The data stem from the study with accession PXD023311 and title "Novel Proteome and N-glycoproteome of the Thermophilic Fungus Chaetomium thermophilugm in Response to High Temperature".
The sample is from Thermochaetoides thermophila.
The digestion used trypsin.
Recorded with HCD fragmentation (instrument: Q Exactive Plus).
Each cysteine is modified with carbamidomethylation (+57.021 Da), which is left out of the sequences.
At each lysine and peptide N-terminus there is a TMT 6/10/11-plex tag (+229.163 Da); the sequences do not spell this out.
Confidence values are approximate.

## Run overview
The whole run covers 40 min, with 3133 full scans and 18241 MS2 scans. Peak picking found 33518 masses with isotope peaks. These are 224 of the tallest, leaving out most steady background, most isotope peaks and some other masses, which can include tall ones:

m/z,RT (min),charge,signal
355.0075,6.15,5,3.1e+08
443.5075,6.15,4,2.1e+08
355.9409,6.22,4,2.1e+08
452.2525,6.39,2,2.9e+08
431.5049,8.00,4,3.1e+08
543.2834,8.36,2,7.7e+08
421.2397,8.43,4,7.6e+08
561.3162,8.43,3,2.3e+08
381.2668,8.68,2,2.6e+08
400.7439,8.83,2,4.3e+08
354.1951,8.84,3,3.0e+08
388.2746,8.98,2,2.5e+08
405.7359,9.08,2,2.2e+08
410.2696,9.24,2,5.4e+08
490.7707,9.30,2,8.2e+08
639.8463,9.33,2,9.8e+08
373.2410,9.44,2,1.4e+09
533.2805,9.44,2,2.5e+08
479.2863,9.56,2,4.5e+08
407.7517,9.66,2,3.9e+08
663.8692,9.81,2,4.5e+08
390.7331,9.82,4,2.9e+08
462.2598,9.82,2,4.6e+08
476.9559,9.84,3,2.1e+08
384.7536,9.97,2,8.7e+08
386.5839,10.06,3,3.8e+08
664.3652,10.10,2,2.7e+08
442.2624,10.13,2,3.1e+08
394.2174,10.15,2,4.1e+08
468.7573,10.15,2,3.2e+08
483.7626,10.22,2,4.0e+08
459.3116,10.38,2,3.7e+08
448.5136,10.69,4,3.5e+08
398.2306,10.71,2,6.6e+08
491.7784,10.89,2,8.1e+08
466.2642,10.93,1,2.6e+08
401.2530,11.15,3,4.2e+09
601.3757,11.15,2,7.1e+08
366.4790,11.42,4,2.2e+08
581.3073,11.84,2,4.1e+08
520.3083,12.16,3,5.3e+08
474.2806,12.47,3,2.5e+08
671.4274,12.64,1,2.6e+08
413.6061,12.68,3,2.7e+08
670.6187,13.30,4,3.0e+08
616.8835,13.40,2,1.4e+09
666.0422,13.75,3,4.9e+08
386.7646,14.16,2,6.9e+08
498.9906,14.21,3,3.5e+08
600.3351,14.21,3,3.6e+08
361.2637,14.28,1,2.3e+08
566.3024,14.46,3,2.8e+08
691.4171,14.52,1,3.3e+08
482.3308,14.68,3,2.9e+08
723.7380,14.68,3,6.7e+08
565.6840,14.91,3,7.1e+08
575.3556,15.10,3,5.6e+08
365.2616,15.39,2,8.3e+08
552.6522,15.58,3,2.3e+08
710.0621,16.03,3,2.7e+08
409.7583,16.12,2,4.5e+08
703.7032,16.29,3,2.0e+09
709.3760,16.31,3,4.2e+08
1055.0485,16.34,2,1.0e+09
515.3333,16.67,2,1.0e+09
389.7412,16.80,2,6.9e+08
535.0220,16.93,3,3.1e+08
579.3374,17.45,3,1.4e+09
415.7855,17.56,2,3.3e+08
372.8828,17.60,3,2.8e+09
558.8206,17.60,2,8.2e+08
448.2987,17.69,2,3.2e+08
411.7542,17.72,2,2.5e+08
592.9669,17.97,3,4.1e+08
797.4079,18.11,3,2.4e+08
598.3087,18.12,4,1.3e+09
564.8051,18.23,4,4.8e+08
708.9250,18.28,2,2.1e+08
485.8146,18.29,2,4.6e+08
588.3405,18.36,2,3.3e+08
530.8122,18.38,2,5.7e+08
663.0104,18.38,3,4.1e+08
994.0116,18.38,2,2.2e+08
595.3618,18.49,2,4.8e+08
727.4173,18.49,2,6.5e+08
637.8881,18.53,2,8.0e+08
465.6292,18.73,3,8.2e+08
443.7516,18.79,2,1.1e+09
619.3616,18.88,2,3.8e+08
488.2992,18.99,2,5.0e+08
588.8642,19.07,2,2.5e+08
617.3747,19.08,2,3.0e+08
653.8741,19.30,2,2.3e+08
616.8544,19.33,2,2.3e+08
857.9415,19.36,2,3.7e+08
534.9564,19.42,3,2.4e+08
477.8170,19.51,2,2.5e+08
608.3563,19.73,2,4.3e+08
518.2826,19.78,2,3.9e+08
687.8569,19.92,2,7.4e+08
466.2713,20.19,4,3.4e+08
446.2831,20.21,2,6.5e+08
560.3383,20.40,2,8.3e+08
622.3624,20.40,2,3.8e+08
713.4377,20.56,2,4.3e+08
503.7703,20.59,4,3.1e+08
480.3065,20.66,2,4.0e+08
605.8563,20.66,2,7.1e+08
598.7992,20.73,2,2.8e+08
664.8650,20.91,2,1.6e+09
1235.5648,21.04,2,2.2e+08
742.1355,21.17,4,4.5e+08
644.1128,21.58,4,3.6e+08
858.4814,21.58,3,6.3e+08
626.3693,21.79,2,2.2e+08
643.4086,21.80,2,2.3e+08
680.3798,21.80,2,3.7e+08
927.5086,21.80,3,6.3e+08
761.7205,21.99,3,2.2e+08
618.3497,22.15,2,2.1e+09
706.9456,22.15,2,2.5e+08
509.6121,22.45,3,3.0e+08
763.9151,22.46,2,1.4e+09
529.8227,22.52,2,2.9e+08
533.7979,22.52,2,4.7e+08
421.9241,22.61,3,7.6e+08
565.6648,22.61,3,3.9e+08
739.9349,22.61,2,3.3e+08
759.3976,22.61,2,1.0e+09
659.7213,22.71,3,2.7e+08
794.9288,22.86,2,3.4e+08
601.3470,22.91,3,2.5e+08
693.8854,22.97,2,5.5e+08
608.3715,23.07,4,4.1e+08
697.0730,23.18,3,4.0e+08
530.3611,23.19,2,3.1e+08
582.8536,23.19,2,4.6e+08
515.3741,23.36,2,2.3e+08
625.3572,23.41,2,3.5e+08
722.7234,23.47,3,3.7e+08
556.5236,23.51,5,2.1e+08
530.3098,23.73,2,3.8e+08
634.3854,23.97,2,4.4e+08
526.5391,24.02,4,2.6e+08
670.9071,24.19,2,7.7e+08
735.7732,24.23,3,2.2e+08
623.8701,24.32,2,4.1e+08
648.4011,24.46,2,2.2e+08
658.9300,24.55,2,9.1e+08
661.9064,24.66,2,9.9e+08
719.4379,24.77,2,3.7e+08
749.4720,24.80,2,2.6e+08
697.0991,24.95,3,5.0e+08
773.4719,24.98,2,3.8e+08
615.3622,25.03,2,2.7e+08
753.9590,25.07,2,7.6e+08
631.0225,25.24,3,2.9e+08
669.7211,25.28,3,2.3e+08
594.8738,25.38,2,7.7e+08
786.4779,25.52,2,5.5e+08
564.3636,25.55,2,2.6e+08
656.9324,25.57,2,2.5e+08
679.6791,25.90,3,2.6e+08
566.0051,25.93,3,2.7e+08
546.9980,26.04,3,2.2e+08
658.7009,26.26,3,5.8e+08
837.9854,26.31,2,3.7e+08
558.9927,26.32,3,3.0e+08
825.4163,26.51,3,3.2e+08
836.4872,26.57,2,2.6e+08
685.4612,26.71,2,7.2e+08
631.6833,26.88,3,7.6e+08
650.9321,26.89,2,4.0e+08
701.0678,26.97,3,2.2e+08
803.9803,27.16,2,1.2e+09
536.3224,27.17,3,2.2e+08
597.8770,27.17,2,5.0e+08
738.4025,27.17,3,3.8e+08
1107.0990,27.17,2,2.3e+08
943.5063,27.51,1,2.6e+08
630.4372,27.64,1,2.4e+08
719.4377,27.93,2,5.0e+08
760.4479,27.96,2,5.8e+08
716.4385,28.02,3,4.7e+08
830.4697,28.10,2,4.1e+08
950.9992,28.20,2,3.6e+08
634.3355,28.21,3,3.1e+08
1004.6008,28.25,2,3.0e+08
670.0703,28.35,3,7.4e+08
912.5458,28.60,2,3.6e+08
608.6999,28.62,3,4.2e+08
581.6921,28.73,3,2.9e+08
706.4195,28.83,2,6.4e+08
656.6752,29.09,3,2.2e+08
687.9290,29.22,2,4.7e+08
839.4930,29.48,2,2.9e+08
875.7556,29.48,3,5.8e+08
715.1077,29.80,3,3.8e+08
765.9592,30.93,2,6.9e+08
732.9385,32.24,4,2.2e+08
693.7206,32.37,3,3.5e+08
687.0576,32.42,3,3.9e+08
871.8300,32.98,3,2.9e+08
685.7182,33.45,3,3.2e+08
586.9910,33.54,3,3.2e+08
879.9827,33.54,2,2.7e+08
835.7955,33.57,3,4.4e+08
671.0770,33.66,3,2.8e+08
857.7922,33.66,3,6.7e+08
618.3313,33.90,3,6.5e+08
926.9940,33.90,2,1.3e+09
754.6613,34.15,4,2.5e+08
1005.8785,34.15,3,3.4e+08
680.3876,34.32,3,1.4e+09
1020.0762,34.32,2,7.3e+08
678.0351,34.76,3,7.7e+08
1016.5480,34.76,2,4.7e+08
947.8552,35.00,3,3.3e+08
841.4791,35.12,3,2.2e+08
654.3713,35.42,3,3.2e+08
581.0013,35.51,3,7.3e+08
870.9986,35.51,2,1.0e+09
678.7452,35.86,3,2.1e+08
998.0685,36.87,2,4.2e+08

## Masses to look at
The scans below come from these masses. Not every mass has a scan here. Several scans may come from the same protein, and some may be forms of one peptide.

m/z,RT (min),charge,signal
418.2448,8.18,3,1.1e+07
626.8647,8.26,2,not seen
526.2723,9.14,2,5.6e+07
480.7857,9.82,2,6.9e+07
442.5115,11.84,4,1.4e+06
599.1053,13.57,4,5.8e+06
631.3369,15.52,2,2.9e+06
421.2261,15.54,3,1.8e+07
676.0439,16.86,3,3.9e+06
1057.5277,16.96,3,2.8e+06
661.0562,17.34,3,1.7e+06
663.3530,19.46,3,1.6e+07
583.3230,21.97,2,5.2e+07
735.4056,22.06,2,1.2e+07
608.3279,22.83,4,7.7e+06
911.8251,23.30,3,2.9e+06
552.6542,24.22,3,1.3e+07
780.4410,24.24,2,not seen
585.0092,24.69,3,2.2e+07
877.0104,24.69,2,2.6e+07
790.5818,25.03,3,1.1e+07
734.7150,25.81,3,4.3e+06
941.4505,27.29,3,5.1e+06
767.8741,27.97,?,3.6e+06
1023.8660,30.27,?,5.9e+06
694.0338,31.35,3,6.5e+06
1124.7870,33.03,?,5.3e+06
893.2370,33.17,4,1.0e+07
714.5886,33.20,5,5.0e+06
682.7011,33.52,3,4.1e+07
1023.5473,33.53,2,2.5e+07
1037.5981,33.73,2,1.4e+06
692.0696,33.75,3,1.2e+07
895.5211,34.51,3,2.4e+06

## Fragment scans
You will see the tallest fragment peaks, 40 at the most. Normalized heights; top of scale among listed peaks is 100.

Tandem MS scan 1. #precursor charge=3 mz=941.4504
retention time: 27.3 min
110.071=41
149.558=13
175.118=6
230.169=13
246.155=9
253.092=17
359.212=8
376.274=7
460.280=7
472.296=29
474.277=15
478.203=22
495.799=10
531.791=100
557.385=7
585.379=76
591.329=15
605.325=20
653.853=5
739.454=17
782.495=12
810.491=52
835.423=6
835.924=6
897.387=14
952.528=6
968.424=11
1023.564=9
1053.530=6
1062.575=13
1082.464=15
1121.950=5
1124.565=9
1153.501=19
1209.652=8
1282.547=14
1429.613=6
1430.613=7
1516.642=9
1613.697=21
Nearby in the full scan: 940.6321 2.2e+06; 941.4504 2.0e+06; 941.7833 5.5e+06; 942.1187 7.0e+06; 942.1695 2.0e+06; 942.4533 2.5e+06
Peak labels: b(8)^2+ = 531.791, b(3) = 585.379, b(6) = 810.491, imm. H = 110.071, b(2) = 472.296, int(PGAHD) = 478.203, y(14) = 1613.697, b(9)^2+ = 605.325, y(10) = 1153.501, b(5) = 739.454, int(HD) = 253.092, b(7)^2+ = 474.277, y(9) = 1082.464, y(7) = 897.387, y(11) = 1282.547, intact tag = 230.169, b(8) = 1062.575, a(6) = 782.495, y(8) = 968.424, y(13) = 1516.642, y(2) = 246.155, b(9) = 1209.652, b(1) = 359.212, y(12) isotope = 1430.613, a(3) = 557.385, y(12) = 1429.613, b(13)^2+ isotope = 835.924, y(1) = 175.118, b(13)^2+ = 835.423, b(10)^2+ = 653.853
Top candidate: ELIPGAHDFPSFEANASCQFEAR 0.99
From: Phosphoribosylformylglycinamidine synthase (CTHT_0031290, G0S4K1, Chaetomium thermophilum)

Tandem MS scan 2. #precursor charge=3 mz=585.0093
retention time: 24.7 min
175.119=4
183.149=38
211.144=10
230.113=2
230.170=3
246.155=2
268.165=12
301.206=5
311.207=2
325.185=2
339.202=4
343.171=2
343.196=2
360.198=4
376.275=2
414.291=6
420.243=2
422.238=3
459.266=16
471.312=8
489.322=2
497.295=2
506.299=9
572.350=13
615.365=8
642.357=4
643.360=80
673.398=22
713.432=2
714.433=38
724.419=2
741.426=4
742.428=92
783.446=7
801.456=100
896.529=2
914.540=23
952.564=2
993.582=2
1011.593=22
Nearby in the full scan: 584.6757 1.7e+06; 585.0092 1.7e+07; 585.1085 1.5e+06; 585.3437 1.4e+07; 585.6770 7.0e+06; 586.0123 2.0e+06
Peak labels: y(8) = 801.456, b(6) = 742.428, b(5) = 643.360, a(6) = 714.433, int(PI-CO) = 183.149, y(9) = 914.540, y(10) = 1011.593, y(6) = 673.398, y(4) = 459.266, y(5) = 572.350, int(PIG) = 268.165, int(PI) = 211.144, y(10)^2+ = 506.299, a(5) = 615.365, b(3) = 471.312, y(8)-H2O = 783.446, b(2) = 414.291, b(1) = 301.206, y(3) = 360.198, y(1) = 175.119, int(PIGA) = 339.202, intact tag = 230.170, b(8) = 952.564, y(3)-NH3 = 343.171, y(10)-H2O = 993.582, y(9)-H2O = 896.529, int(IGAT) = 343.196, y(10)-H2O^2+ = 497.295, b(6)-H2O = 724.419, int(GAT) = 230.113, y(2) = 246.155
Top candidate: ALGN(+0.98)GVPIGATIVNAR 0.95
From: acetylornithine transaminase (CTHT_0015760, G0S227, Chaetomium thermophilum)

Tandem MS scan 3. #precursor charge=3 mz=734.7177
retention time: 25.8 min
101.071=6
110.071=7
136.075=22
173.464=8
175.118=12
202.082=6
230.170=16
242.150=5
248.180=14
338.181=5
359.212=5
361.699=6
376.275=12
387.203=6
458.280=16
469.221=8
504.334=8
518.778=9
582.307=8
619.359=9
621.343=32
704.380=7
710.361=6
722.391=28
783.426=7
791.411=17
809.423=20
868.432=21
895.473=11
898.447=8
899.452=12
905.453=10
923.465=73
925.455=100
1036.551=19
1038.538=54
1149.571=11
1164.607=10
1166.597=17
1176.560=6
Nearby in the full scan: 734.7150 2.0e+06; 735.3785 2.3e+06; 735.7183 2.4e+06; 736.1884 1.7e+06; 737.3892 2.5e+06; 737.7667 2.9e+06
Peak labels: y(8) = 925.455, b(6) = 923.465, y(9) = 1038.538, b(3) = 621.343, b(4) = 722.391, imm. Y = 136.075, y(7) = 868.432, b(5) = 809.423, b(7) = 1036.551, y(14)^2+ = 791.411, y(10) = 1166.597, b(2) = 458.280, intact tag = 230.170, y(1) = 175.118, a(6) = 895.473, y(10)-NH3 = 1149.571, b(6)-H2O = 905.453, b(8) = 1164.607, y(3) = 469.221, y(4) = 582.307, b(4)-H2O = 704.380, int(SN) = 202.082, y(5) = 710.361, imm. Q = 101.071, b(1) = 359.212, int(LQ) = 242.150, y(2) = 338.181
Top candidate: EVYTSNLQLGGTQIMYR 0.99
From: Acetyl-CoA carboxylase-like protein (CTHT_0021690, G0S3L5, Chaetomium thermophilum)

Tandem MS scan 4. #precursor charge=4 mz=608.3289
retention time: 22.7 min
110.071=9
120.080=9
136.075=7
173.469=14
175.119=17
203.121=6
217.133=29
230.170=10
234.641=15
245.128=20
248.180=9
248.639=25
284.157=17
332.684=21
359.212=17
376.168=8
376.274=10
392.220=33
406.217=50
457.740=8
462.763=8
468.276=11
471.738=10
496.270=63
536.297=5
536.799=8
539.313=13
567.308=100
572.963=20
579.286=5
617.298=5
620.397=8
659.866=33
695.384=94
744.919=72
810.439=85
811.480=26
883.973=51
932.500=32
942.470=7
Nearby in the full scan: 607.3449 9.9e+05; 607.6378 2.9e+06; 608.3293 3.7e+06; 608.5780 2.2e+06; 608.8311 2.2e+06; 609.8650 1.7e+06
Peak labels: b(3) = 567.308, y(12)^2+ = 695.384, y(14)^2+ = 810.439, y(13)^2+ = 744.919, b(2) = 496.270, y(15)^2+ = 883.973, b(5)^2+ = 406.217, y(11)^2+ = 659.866, y(16)^2+ = 932.500, int(PF-CO) = 217.133, y(7) = 811.480, b(2)^2+ = 248.639, b(4)^2+ = 332.684, int(PF) = 245.128, b(13)^3+ = 572.963, b(3)^2+ = 284.157, y(1) = 175.119, b(1) = 359.212, a(3) = 539.313, a(2) = 468.276, intact tag = 230.170, b(6)^2+ = 471.738, imm. F = 120.080, imm. H = 110.071, int(PFM) = 376.168, b(6) = 942.470, imm. Y = 136.075
Top candidate: EHAPFMVATYSRPPPVFVR 0.99
From: acetylornithine transaminase (CTHT_0015760, G0S227, Chaetomium thermophilum)

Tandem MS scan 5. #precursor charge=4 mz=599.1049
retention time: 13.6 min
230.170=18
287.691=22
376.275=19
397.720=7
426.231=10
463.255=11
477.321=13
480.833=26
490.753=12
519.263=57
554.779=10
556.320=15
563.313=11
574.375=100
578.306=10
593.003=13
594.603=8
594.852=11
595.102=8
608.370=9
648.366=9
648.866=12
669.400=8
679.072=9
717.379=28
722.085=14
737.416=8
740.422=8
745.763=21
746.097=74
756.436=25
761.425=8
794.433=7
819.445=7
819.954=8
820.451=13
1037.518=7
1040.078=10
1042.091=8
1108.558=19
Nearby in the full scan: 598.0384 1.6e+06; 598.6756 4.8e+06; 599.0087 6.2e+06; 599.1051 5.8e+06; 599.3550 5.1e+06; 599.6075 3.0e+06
Peak labels: b(9)^2+ = 717.379, y(4)^2+ = 480.833, y(1) = 376.275, intact tag = 230.170, precursor-NH3^4+ = 594.852, y(12)^3+ = 679.072, precursor-NH3^4+ isotope = 595.102, precursor-H2O^4+ = 594.603
Top candidate: EGLSKEESDNIKK 0.50 or something else 0.50
From: Acetyl-CoA carboxylase-like protein (CTHT_0021690, G0S3L5, Chaetomium thermophilum), if the peptide is right

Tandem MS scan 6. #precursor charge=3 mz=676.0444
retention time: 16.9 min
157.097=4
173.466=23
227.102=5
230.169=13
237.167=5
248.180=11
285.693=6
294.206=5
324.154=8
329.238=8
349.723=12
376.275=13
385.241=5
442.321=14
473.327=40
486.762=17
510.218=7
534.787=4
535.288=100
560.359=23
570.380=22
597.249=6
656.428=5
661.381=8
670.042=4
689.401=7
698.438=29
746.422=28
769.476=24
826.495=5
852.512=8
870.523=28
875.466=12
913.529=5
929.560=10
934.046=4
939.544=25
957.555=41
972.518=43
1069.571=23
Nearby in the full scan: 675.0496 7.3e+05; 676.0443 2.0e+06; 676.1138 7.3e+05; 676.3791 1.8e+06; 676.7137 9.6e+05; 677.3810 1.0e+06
Peak labels: y(8)^2+ = 535.288, y(7) = 972.518, b(7) = 957.555, y(2) = 473.327, b(4) = 698.438, b(6) = 870.523, y(5) = 746.422, b(7)-H2O = 939.544, b(5) = 769.476, y(3) = 560.359, y(8) = 1069.571, b(3) = 570.380, y(7)^2+ = 486.762, b(2) = 442.321, intact tag = 230.169, y(1) = 376.275, y(6) = 875.466, a(7) = 929.560, b(1) = 329.238, b(6)-H2O = 852.512, int(PPE) = 324.154, y(4) = 689.401, int(PPEGE) = 510.218, int(PPEGES) = 597.249, int(PE) = 227.102, y(2)^2+ = 237.167, precursor-H2O^3+ = 670.042
Top candidate: VLQQATSPPEGESPK 0.99
From: Cleavage and polyadenylation specificity factor subunit 2 (CTHT_0017020, G0S2F2, Chaetomium thermophilum)

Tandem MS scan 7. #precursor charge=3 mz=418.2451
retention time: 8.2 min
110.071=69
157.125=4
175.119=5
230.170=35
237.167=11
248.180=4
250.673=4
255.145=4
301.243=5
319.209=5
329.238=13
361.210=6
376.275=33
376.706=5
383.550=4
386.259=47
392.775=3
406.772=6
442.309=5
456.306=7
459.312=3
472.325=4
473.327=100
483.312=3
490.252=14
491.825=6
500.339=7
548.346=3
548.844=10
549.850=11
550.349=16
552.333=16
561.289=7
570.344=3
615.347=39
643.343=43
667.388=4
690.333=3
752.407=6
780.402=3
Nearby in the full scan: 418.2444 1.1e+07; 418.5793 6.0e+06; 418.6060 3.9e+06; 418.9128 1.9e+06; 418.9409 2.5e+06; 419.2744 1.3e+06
Peak labels: y(2) = 473.327, imm. H = 110.071, b(2) = 386.259, b(4) = 643.343, a(4) = 615.347, intact tag = 230.170, y(1) = 376.275, b(1) = 329.238, y(2)^2+ = 237.167, y(4)-H2O = 752.407, a(1) = 301.243, b(3) = 483.312, b(5) = 780.402
Top candidate: VGPCHPK 0.99
From: RRM domain-containing protein (CTHT_0055330, G0SBZ4, Chaetomium thermophilum)

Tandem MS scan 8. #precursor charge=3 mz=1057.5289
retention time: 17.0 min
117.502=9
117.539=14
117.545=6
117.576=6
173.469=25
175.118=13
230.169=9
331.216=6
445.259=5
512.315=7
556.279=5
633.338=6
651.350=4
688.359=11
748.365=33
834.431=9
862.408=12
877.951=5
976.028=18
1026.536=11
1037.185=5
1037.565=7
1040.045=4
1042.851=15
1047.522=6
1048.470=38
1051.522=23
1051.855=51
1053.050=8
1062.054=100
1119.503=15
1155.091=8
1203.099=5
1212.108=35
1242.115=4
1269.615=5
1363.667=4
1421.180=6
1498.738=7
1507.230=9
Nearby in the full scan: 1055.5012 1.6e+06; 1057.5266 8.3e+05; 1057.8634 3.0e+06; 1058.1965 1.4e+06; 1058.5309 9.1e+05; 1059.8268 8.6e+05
Peak labels: y(21)^2+ = 1062.054, precursor-NH3^3+ = 1051.855, b(8) = 1048.470, y(24)^2+ = 1212.108, b(5) = 748.365, precursor-H2O^3+ = 1051.522, b(9) = 1119.503, y(1) = 175.118, b(6) = 862.408, y(20)^2+ = 1026.536, y(6) = 688.359, intact tag = 230.169, y(16)^2+ = 834.431, y(23)^2+ = 1155.091, y(21)-H2O^2+ = 1053.050, b(28)^2+ = 1498.738, y(9)-NH3 = 1037.565, b(1) = 331.216, b(4) = 633.338, y(25)^2+ = 1269.615, y(24)-H2O^2+ = 1203.099, b(2) = 445.259, y(17)^2+ = 877.951, y(27)^2+ = 1363.667, b(23)^2+ = 1242.115
Top candidate: TNSTN(+0.98)NADAPSLSPSSGPSTPLRPSSIER 0.90
From: Uncharacterized protein (CTHT_0057340, G0SCI4, Chaetomium thermophilum)

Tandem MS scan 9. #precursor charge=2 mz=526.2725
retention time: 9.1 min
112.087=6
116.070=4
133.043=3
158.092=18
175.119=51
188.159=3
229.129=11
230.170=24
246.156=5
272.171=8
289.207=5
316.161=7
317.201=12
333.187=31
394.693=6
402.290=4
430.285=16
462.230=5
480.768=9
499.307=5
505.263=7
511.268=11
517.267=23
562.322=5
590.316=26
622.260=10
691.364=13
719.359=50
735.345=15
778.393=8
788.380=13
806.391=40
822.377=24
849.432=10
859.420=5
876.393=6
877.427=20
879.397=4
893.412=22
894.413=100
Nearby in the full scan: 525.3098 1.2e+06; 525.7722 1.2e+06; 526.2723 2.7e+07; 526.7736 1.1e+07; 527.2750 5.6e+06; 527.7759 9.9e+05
Peak labels: y(1) = 175.119, b(4) = 719.359, b(5) = 806.391, y(3) = 333.187, b(3) = 590.316, intact tag = 230.170, precursor-H2O^2+ = 517.267, b(6) = 877.427, y(1)-NH3 = 158.092, b(2) = 430.285, y(6) = 735.345, a(4) = 691.364, b(5)-H2O = 788.380, b(1) = 317.201, y(2)-NH3 = 229.129, y(5) = 622.260, a(6) = 849.432, a(5) = 778.393, y(3)-NH3 = 316.161, imm. R-NH3 = 112.087, b(6)-H2O = 859.420, y(4) = 462.230, y(2) = 246.156, a(1) = 289.207, a(3) = 562.322, a(2) = 402.290, imm. C(cam) = 133.043
Top candidate: SLCESAR 0.99
From: Cholesterol oxidase (CTHT_0027980, G0S7F7, Chaetomium thermophilum)

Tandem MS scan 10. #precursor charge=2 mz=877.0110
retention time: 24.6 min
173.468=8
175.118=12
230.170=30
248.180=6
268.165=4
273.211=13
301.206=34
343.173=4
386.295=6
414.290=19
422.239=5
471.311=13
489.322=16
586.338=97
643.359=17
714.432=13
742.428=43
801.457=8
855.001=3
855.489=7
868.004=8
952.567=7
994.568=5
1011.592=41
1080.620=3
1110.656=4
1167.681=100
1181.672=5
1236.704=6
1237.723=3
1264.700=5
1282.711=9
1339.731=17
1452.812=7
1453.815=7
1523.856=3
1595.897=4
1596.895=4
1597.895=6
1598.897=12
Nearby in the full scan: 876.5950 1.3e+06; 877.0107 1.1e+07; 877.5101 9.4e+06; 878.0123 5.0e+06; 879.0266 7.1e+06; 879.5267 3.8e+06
The same neutral mass as scan 2, in a different charge state and at about the same time. Shared peaks include scan 2's b(2), b(3), b(5), b(6), b(8), y(1), y(8) and y(10).
Peak labels: y(12) = 1167.681, b(4) = 586.338, b(6) = 742.428, y(10) = 1011.592, b(1) = 301.206, intact tag = 230.170, b(2) = 414.290, y(14) = 1339.731, b(5) = 643.359, b(3) = 471.311, a(6) = 714.432, a(1) = 273.211, y(1) = 175.118, y(13) = 1282.711, y(8) = 801.457, precursor-H2O^2+ = 868.004, y(15) isotope = 1453.815, y(15) = 1452.812, b(8) = 952.567, a(2) = 386.295, b(11) = 1181.672, y(10)-NH3 = 994.568, y(13)-H2O = 1264.700, y(11) = 1110.656, y(3)-NH3 = 343.173, int(PIG) = 268.165, b(10) = 1080.620
Top candidate: ALGN(+0.98)GVPIGATIVNAR 0.99
From: acetylornithine transaminase (CTHT_0015760, G0S227, Chaetomium thermophilum)

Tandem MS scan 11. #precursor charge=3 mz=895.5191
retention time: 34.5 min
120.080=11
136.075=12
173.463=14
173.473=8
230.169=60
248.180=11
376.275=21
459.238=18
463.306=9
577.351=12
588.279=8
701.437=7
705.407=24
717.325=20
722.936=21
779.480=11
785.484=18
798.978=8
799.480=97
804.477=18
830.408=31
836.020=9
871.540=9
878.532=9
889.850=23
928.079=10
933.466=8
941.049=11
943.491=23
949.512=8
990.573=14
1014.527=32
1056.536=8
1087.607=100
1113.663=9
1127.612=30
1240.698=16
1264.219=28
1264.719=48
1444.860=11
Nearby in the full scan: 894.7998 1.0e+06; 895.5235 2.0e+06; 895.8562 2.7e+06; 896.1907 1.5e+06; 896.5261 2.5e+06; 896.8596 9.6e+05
Peak labels: y(7) = 1087.607, b(10)^2+ = 799.480, intact tag = 230.169, b(7) = 1014.527, b(5) = 830.408, b(8) = 1127.612, y(4) = 705.407, precursor-NH3^3+ = 889.850, b(6) = 943.491, y(8)^2+ = 722.936, y(1) = 376.275, b(4) = 717.325, b(2) = 459.238, y(5) = 804.477, b(9) = 1240.698, y(3) = 577.351, y(9)^2+ = 779.480, y(8) = 1444.860, b(12)^2+ = 941.049, y(12)^2+ = 928.079, y(11)^2+ = 871.540, y(15)^2+ = 1113.663, y(2) = 463.306, y(10)^2+ = 836.020, b(3) = 588.279
Top candidate: NDEEILALIKPWVQNSK 0.99
From: Acetyl-CoA carboxylase-like protein (CTHT_0021690, G0S3L5, Chaetomium thermophilum)

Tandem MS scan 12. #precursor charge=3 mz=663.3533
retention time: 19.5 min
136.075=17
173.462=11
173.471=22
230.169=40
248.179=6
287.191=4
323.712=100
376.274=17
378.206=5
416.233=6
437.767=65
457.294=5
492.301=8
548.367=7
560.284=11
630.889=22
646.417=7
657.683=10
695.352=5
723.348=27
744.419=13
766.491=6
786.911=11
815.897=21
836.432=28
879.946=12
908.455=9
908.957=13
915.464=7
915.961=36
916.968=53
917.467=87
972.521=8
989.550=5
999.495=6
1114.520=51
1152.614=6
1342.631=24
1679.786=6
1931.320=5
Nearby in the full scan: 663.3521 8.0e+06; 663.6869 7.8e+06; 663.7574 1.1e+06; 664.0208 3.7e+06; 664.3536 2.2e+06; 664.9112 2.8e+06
Peak labels: y(3)^2+ = 323.712, y(5)^2+ = 437.767, b(8) = 1114.520, intact tag = 230.169, b(6) = 836.432, b(5) = 723.348, b(10) = 1342.631, imm. Y = 136.075, y(1) = 376.274, y(4)-NH3 = 744.419, b(4) = 560.284, y(11)^2+ = 786.911, precursor-NH3^3+ = 657.683, y(6)-NH3 = 972.521, y(3) = 646.417, b(2) = 416.233, b(7) = 999.495, y(7) = 1152.614, a(5) = 695.352, y(6) = 989.550, b(1) = 287.191
Top candidate: GEGSYLYDIDNRK 0.99
From: acetylornithine transaminase (CTHT_0015760, G0S227, Chaetomium thermophilum)

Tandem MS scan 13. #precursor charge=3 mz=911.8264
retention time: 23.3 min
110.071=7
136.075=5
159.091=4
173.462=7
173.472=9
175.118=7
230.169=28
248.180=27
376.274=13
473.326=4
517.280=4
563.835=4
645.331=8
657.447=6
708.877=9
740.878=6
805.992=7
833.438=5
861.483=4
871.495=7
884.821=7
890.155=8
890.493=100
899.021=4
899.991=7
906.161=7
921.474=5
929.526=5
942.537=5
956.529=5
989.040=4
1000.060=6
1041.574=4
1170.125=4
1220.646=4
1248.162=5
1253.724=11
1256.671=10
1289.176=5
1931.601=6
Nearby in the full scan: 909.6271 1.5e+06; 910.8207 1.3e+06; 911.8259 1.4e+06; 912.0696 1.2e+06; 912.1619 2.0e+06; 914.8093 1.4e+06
Peak labels: precursor-CH4SO^3+ = 890.493, intact tag = 230.169, y(13) = 1253.724, y(7) = 645.331, y(1) = 175.118, y(9) = 871.495, y(14)^2+ = 805.992, y(18)^2+ = 1000.060, b(10)^2+ = 740.878, y(10) = 942.537, b(3) = 517.280, y(16)^2+ = 899.021
Top candidate: TGEAM(+15.99)AMGEKPTLALISPGASAR 0.85 or TGEAMAM(+15.99)GEKPTLALISPGASAR 0.05
From: Phosphoribosylformylglycinamidine synthase (CTHT_0031290, G0S4K1, Chaetomium thermophilum)

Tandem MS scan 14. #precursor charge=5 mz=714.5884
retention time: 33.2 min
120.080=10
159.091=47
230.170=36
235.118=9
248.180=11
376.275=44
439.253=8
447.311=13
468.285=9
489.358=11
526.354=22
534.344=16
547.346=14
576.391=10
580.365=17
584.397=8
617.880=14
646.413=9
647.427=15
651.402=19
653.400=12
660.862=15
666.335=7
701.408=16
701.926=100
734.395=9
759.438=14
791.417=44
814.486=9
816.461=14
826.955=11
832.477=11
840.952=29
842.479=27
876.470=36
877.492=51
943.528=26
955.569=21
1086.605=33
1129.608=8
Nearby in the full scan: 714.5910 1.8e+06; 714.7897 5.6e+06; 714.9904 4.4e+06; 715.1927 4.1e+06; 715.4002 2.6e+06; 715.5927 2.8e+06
Peak labels: y(9)^2+ = 701.926, y(6) = 877.492, imm. W = 159.091, b(12)^2+ = 791.417, y(1) = 376.275, intact tag = 230.170, b(14)^2+ = 876.470, b(8) = 1086.605, b(13)^2+ = 840.952, b(6) = 842.479, int(PAK) = 526.354, b(7) = 955.569, y(4) = 651.402, y(3) = 580.365, b(10)^2+ = 660.862, y(11)^2+ = 816.461, y(10)^2+ = 759.438, y(7)^2+ = 617.880, y(8)^2+ = 653.400, imm. F = 120.080, b(11)^2+ = 734.395, a(6) = 814.486, int(PH) = 235.118, y(9)^3+ = 468.285, y(6)^2+ = 439.253, b(4) = 584.397, int(PHFNVA) = 666.335
Top candidate: LGLAEELMPHFNVAWNDPAKPEAGFK 0.99
From: Acetyl-CoA carboxylase-like protein (CTHT_0021690, G0S3L5, Chaetomium thermophilum)

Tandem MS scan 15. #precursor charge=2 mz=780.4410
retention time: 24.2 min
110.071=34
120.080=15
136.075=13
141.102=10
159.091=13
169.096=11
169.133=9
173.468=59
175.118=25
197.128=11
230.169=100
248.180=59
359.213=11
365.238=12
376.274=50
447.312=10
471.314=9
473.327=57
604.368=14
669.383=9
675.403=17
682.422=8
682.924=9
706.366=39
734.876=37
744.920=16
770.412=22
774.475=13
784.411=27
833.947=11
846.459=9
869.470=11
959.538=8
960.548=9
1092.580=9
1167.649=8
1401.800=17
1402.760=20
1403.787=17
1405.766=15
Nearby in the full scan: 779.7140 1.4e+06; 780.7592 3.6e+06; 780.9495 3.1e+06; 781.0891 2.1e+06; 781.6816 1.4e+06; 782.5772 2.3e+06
Peak labels: intact tag = 230.169, y(1) = 376.274, imm. Y = 136.075, a(1) = 365.238, y(2) = 447.312, b(3) = 669.383, y(8) = 1167.649
Top candidate: YLYLSDEAK 0.90
From: Acetyl-CoA carboxylase-like protein (CTHT_0021690, G0S3L5, Chaetomium thermophilum)

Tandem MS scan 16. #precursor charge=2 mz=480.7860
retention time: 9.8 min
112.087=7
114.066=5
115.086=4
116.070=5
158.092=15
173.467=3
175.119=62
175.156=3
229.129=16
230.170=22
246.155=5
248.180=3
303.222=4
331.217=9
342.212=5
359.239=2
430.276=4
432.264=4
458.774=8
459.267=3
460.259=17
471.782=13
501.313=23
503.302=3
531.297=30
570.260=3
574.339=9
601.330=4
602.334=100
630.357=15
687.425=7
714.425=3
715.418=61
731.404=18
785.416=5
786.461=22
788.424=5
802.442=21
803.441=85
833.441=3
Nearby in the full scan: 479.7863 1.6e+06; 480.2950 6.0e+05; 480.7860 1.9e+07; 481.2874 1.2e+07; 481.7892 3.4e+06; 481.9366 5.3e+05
Peak labels: b(4) = 602.334, y(1) = 175.119, b(5) = 715.418, b(3) = 531.297, y(5) = 501.313, intact tag = 230.170, b(6) = 786.461, b(2) = 460.259, y(2)-NH3 = 229.129, y(1)-NH3 = 158.092, y(6) = 630.357, precursor-H2O^2+ = 471.782, b(1) = 331.217, a(4) = 574.339, a(5) = 687.425, imm. R-NH3 = 112.087, y(3)-NH3 = 342.212, y(2) = 246.155, a(1) = 303.222, y(4) = 430.276, a(2) = 432.264, a(3) = 503.302, y(3) = 359.239
Top candidate: TEAALAR 0.99
From: Cholesterol oxidase (CTHT_0027980, G0S7F7, Chaetomium thermophilum)

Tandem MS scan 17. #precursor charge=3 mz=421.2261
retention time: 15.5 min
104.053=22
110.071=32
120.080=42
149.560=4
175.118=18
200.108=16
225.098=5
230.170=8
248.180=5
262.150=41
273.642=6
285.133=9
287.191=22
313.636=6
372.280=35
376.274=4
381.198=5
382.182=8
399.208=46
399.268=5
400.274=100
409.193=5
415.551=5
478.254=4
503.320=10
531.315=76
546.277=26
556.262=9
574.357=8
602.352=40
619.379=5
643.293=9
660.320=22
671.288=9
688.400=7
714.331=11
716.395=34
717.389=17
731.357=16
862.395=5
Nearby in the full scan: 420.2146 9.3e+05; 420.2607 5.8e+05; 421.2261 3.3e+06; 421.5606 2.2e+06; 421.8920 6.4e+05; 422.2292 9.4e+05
Peak labels: b(2) = 400.274, b(3) = 531.315, y(3) = 399.208, imm. F = 120.080, y(2) = 262.150, b(4) = 602.352, a(2) = 372.280, b(5) = 716.395, imm. H = 110.071, y(4) = 546.277, imm. M = 104.053, b(1) = 287.191, y(5) = 660.320, y(1) = 175.118, y(3)^2+ = 200.108, y(6) = 731.357, y(6)-NH3 = 714.331, a(3) = 503.320, y(5)-NH3 = 643.293, int(FH) = 285.133, a(4) = 574.357, intact tag = 230.170, y(3)-NH3 = 382.182, a(5) = 688.400, y(4)^2+ = 273.642, y(3)-H2O = 381.198, precursor-NH3^3+ = 415.551, int(HS) = 225.098, y(7) = 862.395
Top candidate: GIMANFHSR 0.99
From: Uncharacterized protein (CTHT_0057340, G0SCI4, Chaetomium thermophilum)

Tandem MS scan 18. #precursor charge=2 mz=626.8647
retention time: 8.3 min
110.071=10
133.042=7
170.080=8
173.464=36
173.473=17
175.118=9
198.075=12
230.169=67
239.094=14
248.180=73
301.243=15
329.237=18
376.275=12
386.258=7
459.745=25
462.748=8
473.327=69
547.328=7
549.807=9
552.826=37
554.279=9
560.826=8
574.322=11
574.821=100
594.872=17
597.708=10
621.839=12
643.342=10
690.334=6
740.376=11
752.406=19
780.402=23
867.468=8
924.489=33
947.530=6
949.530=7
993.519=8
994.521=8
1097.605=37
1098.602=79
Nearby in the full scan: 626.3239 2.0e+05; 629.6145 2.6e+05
The same neutral mass as scan 7, in a different charge state and at about the same time. Shared peaks include that scan's b(1), b(2), b(4), b(5), y(1) and y(2).
Peak labels: y(2) = 473.327, intact tag = 230.169, y(6) = 924.489, b(5) = 780.402, y(4)-H2O = 752.406, b(1) = 329.237, a(1) = 301.243, y(1) = 376.275, imm. H = 110.071, b(4) = 643.342, y(6)^2+ = 462.748, y(5) = 867.468, imm. C(cam) = 133.042, b(2) = 386.258
Top candidate: VGPCHPK 0.99
From: RRM domain-containing protein (CTHT_0055330, G0SBZ4, Chaetomium thermophilum)

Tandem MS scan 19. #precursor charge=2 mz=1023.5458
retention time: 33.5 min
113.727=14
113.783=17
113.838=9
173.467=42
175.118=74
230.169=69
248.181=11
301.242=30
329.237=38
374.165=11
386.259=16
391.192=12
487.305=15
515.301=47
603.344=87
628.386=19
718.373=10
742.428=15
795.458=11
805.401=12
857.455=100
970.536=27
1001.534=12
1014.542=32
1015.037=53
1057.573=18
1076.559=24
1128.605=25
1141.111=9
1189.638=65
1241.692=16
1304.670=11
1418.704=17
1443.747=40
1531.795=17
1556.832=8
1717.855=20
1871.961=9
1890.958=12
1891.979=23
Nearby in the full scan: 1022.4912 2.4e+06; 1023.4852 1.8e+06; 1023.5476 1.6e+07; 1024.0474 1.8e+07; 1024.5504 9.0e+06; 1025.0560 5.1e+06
Peak labels: b(6) = 857.455, y(5) = 603.344, y(1) = 175.118, intact tag = 230.169, y(11) = 1189.638, precursor-NH3^2+ = 1015.037, b(3) = 515.301, b(12) = 1443.747, b(1) = 329.237, precursor-H2O^2+ = 1014.542, a(1) = 301.242, b(7) = 970.536, b(9) = 1128.605, y(10) = 1076.559, y(16) = 1717.855, b(4) = 628.386, b(8) = 1057.573, y(13) = 1418.704, y(14) = 1531.795, b(2) = 386.259, b(10) = 1241.692, a(3) = 487.305, b(5) = 742.428, y(3) = 391.192, y(7) = 805.401, y(12) = 1304.670, y(3)-NH3 = 374.165, y(6) = 718.373, b(16) = 1871.961, b(13) = 1556.832
Top candidate: VGELNDISALSDLVTDR 0.99
From: acetylornithine transaminase (CTHT_0015760, G0S227, Chaetomium thermophilum)

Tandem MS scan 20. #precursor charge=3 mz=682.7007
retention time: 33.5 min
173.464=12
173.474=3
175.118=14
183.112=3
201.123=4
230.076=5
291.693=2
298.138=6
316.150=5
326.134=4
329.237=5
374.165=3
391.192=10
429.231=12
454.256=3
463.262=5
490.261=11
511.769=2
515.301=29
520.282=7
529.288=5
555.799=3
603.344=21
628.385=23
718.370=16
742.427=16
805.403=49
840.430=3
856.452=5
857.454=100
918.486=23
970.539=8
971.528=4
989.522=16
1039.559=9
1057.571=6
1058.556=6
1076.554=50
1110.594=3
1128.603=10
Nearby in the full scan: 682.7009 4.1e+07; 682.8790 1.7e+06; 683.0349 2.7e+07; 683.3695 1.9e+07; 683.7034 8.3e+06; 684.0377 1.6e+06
The same neutral mass as scan 19, at another charge and at about the same time. Recurring here: scan 19's b(8), b(9), y(1), y(3), y(5), y(6), y(7) and y(10).
Peak labels: b(6) = 857.454, y(10) = 1076.554, y(7) = 805.403, b(3) = 515.301, b(4) = 628.385, y(8) = 918.486, y(5) = 603.344, y(6) = 718.370, b(5) = 742.427, y(9) = 989.522, y(1) = 175.118, int(LSDL) = 429.231, y(4) = 490.261, y(3) = 391.192, b(9) = 1128.603, b(8)-H2O = 1039.559, b(7) = 970.539, int(DIS-H2O) = 298.138, b(8) = 1057.571, int(ND) = 230.076, b(1) = 329.237, int(DIS) = 316.150, int(IS) = 201.123, b(9)-H2O = 1110.594, y(3)-NH3 = 374.165, b(6)-NH3 = 840.430, int(IS-H2O) = 183.112
Top candidate: VGELNDISALSDLVTDR 0.99
From: acetylornithine transaminase (CTHT_0015760, G0S227, Chaetomium thermophilum)

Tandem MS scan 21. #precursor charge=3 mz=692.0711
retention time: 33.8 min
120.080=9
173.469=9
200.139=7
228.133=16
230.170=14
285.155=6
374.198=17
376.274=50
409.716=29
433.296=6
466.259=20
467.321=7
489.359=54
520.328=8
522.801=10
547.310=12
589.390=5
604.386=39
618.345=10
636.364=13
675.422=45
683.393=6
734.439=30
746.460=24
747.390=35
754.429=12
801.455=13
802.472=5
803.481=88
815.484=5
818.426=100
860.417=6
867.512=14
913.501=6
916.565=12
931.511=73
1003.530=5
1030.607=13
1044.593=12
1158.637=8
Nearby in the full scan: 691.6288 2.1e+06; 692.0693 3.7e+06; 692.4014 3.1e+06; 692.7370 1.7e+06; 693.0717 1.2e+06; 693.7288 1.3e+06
Peak labels: b(6) = 818.426, y(6) = 803.481, b(7) = 931.511, y(2) = 489.359, y(1) = 376.274, y(4) = 675.422, y(3) = 604.386, b(5) = 747.390, y(5) = 746.460, int(LN) = 228.133, intact tag = 230.170, b(7)-CH4SO = 867.512, y(8) = 1030.607, b(3) = 547.310, b(8) = 1044.593, b(6)-CH4SO = 754.429, y(7) = 916.565, b(4) = 618.345, b(9) = 1158.637, int(LN-CO) = 200.139, b(5)-CH4SO = 683.393, int(NLG) = 285.155, b(7)-H2O = 913.501
Top candidate: M(+15.99)AVAEALLNLGAADIK 0.99
From: Phosphoribosylformylglycinamidine synthase (CTHT_0031290, G0S4K1, Chaetomium thermophilum)

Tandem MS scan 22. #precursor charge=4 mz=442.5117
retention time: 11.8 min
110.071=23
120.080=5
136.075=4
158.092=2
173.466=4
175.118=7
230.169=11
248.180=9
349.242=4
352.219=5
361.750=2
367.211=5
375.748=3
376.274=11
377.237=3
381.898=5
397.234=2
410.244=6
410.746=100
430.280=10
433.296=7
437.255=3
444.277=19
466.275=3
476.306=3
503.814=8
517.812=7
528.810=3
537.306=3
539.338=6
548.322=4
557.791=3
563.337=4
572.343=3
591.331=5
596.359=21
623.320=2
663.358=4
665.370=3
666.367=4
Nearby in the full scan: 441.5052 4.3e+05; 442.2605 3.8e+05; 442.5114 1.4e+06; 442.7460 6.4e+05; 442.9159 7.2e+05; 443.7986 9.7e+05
Peak labels: imm. H = 110.071, y(3) = 596.359, b(3)^2+ = 444.277, y(1) = 376.274, intact tag = 230.169, b(4)^2+ = 517.812, y(2) = 539.338, imm. F = 120.080, y(4)^2+ = 367.211, imm. Y = 136.075, b(2)^2+ = 375.748
Top candidate: KYHFHGYK 0.99
From: Cholesterol oxidase (CTHT_0027980, G0S7F7, Chaetomium thermophilum)

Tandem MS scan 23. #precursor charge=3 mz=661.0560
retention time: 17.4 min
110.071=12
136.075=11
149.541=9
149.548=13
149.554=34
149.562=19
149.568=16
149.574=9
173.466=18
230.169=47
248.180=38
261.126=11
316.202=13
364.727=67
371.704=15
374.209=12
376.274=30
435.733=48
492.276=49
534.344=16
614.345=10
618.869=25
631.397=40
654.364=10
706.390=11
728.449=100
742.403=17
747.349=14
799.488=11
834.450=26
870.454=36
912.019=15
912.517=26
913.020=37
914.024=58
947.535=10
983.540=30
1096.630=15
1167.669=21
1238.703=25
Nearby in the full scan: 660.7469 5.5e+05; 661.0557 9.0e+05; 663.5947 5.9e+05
Peak labels: intact tag = 230.169, y(1) = 376.274
Top candidate: TEVAKENEVFK 0.60 or something else 0.40
From: Cleavage and polyadenylation specificity factor subunit 2 (CTHT_0017020, G0S2F2, Chaetomium thermophilum), if the peptide is right

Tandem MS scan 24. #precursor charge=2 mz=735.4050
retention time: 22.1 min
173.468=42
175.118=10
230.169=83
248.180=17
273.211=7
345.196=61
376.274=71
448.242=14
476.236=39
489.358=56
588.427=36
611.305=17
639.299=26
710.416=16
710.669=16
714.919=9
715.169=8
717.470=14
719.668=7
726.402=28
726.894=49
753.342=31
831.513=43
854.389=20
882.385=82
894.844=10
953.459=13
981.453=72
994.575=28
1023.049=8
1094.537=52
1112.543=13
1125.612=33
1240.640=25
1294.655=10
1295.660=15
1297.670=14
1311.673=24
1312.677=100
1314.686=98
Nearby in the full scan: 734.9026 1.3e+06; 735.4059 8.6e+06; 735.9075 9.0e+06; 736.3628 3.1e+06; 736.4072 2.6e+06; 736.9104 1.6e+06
Peak labels: intact tag = 230.169, b(5) = 882.385, b(6) = 981.453, y(1) = 376.274, b(1) = 345.196, y(2) = 489.358, b(7) = 1094.537, precursor-NH3^2+ = 726.894, y(5) = 831.513, b(2) = 476.236, y(3) = 588.427, y(7) = 1125.612, b(4) = 753.342, y(6) = 994.575, precursor-H2O^2+ = 726.402, b(3) = 639.299, a(5) = 854.389, a(3) = 611.305, a(2) = 448.242, y(4) = 717.470, a(6) = 953.459
Top candidate: DMYNEVLK 0.99
From: Acetyl-CoA carboxylase-like protein (CTHT_0021690, G0S3L5, Chaetomium thermophilum)

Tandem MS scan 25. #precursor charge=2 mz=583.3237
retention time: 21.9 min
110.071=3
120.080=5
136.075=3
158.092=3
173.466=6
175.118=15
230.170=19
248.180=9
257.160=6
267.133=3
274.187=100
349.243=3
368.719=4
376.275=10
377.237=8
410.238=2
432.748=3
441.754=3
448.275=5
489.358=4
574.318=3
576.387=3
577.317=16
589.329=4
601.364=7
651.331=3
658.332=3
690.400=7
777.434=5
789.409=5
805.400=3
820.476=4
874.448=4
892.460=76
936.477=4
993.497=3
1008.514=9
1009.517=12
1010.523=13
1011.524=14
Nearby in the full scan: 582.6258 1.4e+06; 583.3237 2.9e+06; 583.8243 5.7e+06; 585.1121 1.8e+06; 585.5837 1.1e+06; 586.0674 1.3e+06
Peak labels: y(2) = 274.187, b(6) = 892.460, intact tag = 230.170, b(3) = 577.317, y(1) = 175.118, b(1) = 377.237, b(4) = 690.400, y(2)-NH3 = 257.160, b(5) = 777.434, b(2) = 448.275, y(7) = 789.409, imm. F = 120.080, y(5) = 589.329, b(6)-H2O = 874.448, precursor-H2O^2+ = 574.318, y(1)-NH3 = 158.092, a(1) = 349.243
Top candidate: FAELSDVR 0.99
From: Uncharacterized protein (CTHT_0057340, G0SCI4, Chaetomium thermophilum)

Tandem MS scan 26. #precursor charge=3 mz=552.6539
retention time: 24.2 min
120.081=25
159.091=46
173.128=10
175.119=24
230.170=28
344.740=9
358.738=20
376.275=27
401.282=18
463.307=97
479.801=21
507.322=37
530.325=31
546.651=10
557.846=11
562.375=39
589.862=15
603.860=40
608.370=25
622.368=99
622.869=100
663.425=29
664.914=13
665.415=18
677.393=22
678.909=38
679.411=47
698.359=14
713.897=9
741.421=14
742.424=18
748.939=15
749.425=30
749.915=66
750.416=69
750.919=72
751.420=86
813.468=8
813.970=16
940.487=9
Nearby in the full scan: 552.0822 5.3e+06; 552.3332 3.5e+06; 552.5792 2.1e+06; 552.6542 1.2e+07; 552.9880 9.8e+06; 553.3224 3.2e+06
Peak labels: b(6)^2+ = 603.860, b(5)^2+ = 530.325, intact tag = 230.170, imm. F = 120.081, y(1) = 175.119, b(7)^2+ = 677.393, b(4)^2+ = 479.801, b(2)^2+ = 358.738, b(8)^2+ = 741.421, y(5) = 698.359, precursor-H2O^3+ = 546.651, y(7) = 940.487
Top candidate: KELETFFQR 0.99
From: Phosphoribosylformylglycinamidine synthase (CTHT_0031290, G0S4K1, Chaetomium thermophilum)

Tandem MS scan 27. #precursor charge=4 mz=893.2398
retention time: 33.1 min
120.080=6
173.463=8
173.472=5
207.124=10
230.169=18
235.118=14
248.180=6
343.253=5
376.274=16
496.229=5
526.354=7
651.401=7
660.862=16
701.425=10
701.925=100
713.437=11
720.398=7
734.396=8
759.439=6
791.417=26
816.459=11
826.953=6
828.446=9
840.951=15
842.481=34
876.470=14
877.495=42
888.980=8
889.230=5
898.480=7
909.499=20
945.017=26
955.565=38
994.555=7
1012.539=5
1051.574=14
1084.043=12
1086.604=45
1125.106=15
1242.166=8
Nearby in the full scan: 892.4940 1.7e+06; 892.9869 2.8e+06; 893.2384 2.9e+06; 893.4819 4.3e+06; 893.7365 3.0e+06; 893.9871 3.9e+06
Peak labels: y(9)^2+ = 701.925, b(8) = 1086.604, y(6) = 877.495, b(7) = 955.565, b(6) = 842.481, y(13)^2+ = 945.017, b(12)^2+ = 791.417, y(12)^2+ = 909.499, intact tag = 230.169, b(10)^2+ = 660.862, y(1) = 376.274, b(13)^2+ = 840.951, y(16)^2+ = 1125.106, y(15)^2+ = 1051.574, b(14)^2+ = 876.470, int(PH) = 235.118, b(17)^2+ = 1084.043, y(11)^2+ = 816.459, b(5) = 713.437, int(PH-CO) = 207.124, y(18)^3+ = 828.446, b(11)^2+ = 734.396, y(18)^2+ = 1242.166, int(PAK) = 526.354, y(4) = 651.401, y(14)^2+ = 994.555, y(10)^2+ = 759.439, imm. F = 120.080, b(1) = 343.253, int(PHFN) = 496.229
Top candidate: LGLAEELMPHFNVAWNDPAKPEAGFK as its M+1 isotope 0.90
From: Acetyl-CoA carboxylase-like protein (CTHT_0021690, G0S3L5, Chaetomium thermophilum)

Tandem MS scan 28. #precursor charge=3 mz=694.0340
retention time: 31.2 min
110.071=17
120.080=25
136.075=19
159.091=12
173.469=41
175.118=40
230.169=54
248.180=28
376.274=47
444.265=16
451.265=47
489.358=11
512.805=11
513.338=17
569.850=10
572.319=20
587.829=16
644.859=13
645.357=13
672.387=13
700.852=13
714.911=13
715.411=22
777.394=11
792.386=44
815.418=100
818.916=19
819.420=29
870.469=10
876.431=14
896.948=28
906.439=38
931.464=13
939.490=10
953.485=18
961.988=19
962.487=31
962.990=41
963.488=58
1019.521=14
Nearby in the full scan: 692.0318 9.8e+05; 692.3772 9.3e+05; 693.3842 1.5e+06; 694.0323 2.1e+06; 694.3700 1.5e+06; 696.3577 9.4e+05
Peak labels: b(12)^2+ = 815.418, intact tag = 230.169, y(3) = 451.265, y(6) = 792.386, y(1) = 175.118, b(6) = 906.439, y(13)^2+ isotope = 819.420, b(13)^2+ = 896.948, imm. F = 120.080, y(13)^2+ = 818.916, imm. Y = 136.075, b(14)^2+ = 953.485, y(9)^2+ = 587.829, b(2) = 444.265, b(7) = 1019.521, y(14)^2+ = 876.431, y(7)-NH3 = 931.464, b(9)^2+ isotope = 645.357, b(9)^2+ = 644.859, b(5) = 777.394
Top candidate: VDEFGELIRPEDYLR 0.99
From: Cleavage and polyadenylation specificity factor subunit 2 (CTHT_0017020, G0S2F2, Chaetomium thermophilum)

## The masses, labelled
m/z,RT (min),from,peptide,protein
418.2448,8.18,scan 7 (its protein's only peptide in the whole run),VGPCHPK,RRM domain-containing protein (G0SBZ4) (rests on one peptide)
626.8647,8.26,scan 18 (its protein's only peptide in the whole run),VGPCHPK,RRM domain-containing protein (G0SBZ4) (rests on one peptide)
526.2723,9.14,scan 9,SLCESAR,Cholesterol oxidase (G0S7F7)
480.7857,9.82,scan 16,TEAALAR,Cholesterol oxidase (G0S7F7)
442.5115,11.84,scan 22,KYHFHGYK,Cholesterol oxidase (G0S7F7)
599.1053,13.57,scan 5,EGLSKEESDNIKK (only a guess),"Acetyl-CoA carboxylase-like protein (G0S3L5), if the peptide is right"
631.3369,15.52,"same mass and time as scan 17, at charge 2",GIMANFHSR,Uncharacterized protein (G0SCI4)
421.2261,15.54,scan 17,GIMANFHSR,Uncharacterized protein (G0SCI4)
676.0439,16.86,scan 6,VLQQATSPPEGESPK,Cleavage and polyadenylation specificity factor subunit 2 (G0S2F2)
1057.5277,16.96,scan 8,TNSTN(+0.98)NADAPSLSPSSGPSTPLRPSSIER,Uncharacterized protein (G0SCI4)
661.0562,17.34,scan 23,TEVAKENEVFK (uncertain),"Cleavage and polyadenylation specificity factor subunit 2 (G0S2F2), if the peptide is right"
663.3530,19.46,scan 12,GEGSYLYDIDNRK,acetylornithine transaminase (G0S227)
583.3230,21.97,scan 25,FAELSDVR,Uncharacterized protein (G0SCI4)
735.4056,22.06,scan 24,DMYNEVLK,Acetyl-CoA carboxylase-like protein (G0S3L5)
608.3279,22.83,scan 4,EHAPFMVATYSRPPPVFVR,acetylornithine transaminase (G0S227)
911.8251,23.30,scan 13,TGEAM(+15.99)AMGEKPTLALISPGASAR (site uncertain),Phosphoribosylformylglycinamidine synthase (G0S4K1)
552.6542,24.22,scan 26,KELETFFQR,Phosphoribosylformylglycinamidine synthase (G0S4K1)
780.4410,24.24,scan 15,YLYLSDEAK,Acetyl-CoA carboxylase-like protein (G0S3L5)
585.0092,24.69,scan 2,ALGN(+0.98)GVPIGATIVNAR,acetylornithine transaminase (G0S227)
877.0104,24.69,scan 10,ALGN(+0.98)GVPIGATIVNAR,acetylornithine transaminase (G0S227)
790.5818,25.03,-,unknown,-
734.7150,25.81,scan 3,EVYTSNLQLGGTQIMYR,Acetyl-CoA carboxylase-like protein (G0S3L5)
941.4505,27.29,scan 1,ELIPGAHDFPSFEANASCQFEAR,Phosphoribosylformylglycinamidine synthase (G0S4K1)
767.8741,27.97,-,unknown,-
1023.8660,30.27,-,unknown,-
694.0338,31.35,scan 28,VDEFGELIRPEDYLR,Cleavage and polyadenylation specificity factor subunit 2 (G0S2F2)
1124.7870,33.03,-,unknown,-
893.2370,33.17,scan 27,LGLAEELMPHFNVAWNDPAKPEAGFK as its M+1 isotope,Acetyl-CoA carboxylase-like protein (G0S3L5)
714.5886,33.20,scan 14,LGLAEELMPHFNVAWNDPAKPEAGFK,Acetyl-CoA carboxylase-like protein (G0S3L5)
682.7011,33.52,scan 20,VGELNDISALSDLVTDR,acetylornithine transaminase (G0S227)
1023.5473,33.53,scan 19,VGELNDISALSDLVTDR,acetylornithine transaminase (G0S227)
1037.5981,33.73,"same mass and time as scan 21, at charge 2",M(+15.99)AVAEALLNLGAADIK,Phosphoribosylformylglycinamidine synthase (G0S4K1)
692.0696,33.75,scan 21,M(+15.99)AVAEALLNLGAADIK,Phosphoribosylformylglycinamidine synthase (G0S4K1)
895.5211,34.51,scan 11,NDEEILALIKPWVQNSK,Acetyl-CoA carboxylase-like protein (G0S3L5)

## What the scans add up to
- Scans 1, 13, 21 and 26: 4 peptides of Phosphoribosylformylglycinamidine synthase (CTHT_0031290, G0S4K1, Chaetomium thermophilum). These scans cover residues 722-760, 1171-1179 and 1199-1221 of its 1355 residues.
- Scans 2, 4, 10, 12, 19 and 20: 4 peptides of acetylornithine transaminase (CTHT_0015760, G0S227, Chaetomium thermophilum). These scans cover residues 52-83, 219-235 and 307-322 of its 452 residues.
- Scans 3, 11, 14, 15, 24 and 27: 5 peptides of Acetyl-CoA carboxylase-like protein (CTHT_0021690, G0S3L5, Chaetomium thermophilum). These scans cover residues 1266-1282, 1674-1708, 1809-1825 and 2003-2010 of its 2297 residues. Scan 5 may belong here too.
- Scans 6 and 28: 2 peptides of Cleavage and polyadenylation specificity factor subunit 2 (CTHT_0017020, G0S2F2, Chaetomium thermophilum). These scans cover residues 390-404 and 613-627 of its 998 residues. Scan 23 may belong here too.
- Scans 8, 17 and 25: 3 peptides of Uncharacterized protein (CTHT_0057340, G0SCI4, Chaetomium thermophilum). These scans cover residues 54-82 and 364-380 of its 414 residues.
- Scans 9, 16 and 22: 3 peptides of Cholesterol oxidase (CTHT_0027980, G0S7F7, Chaetomium thermophilum). These scans cover residues 519-525, 777-783 and 855-862 of its 1364 residues.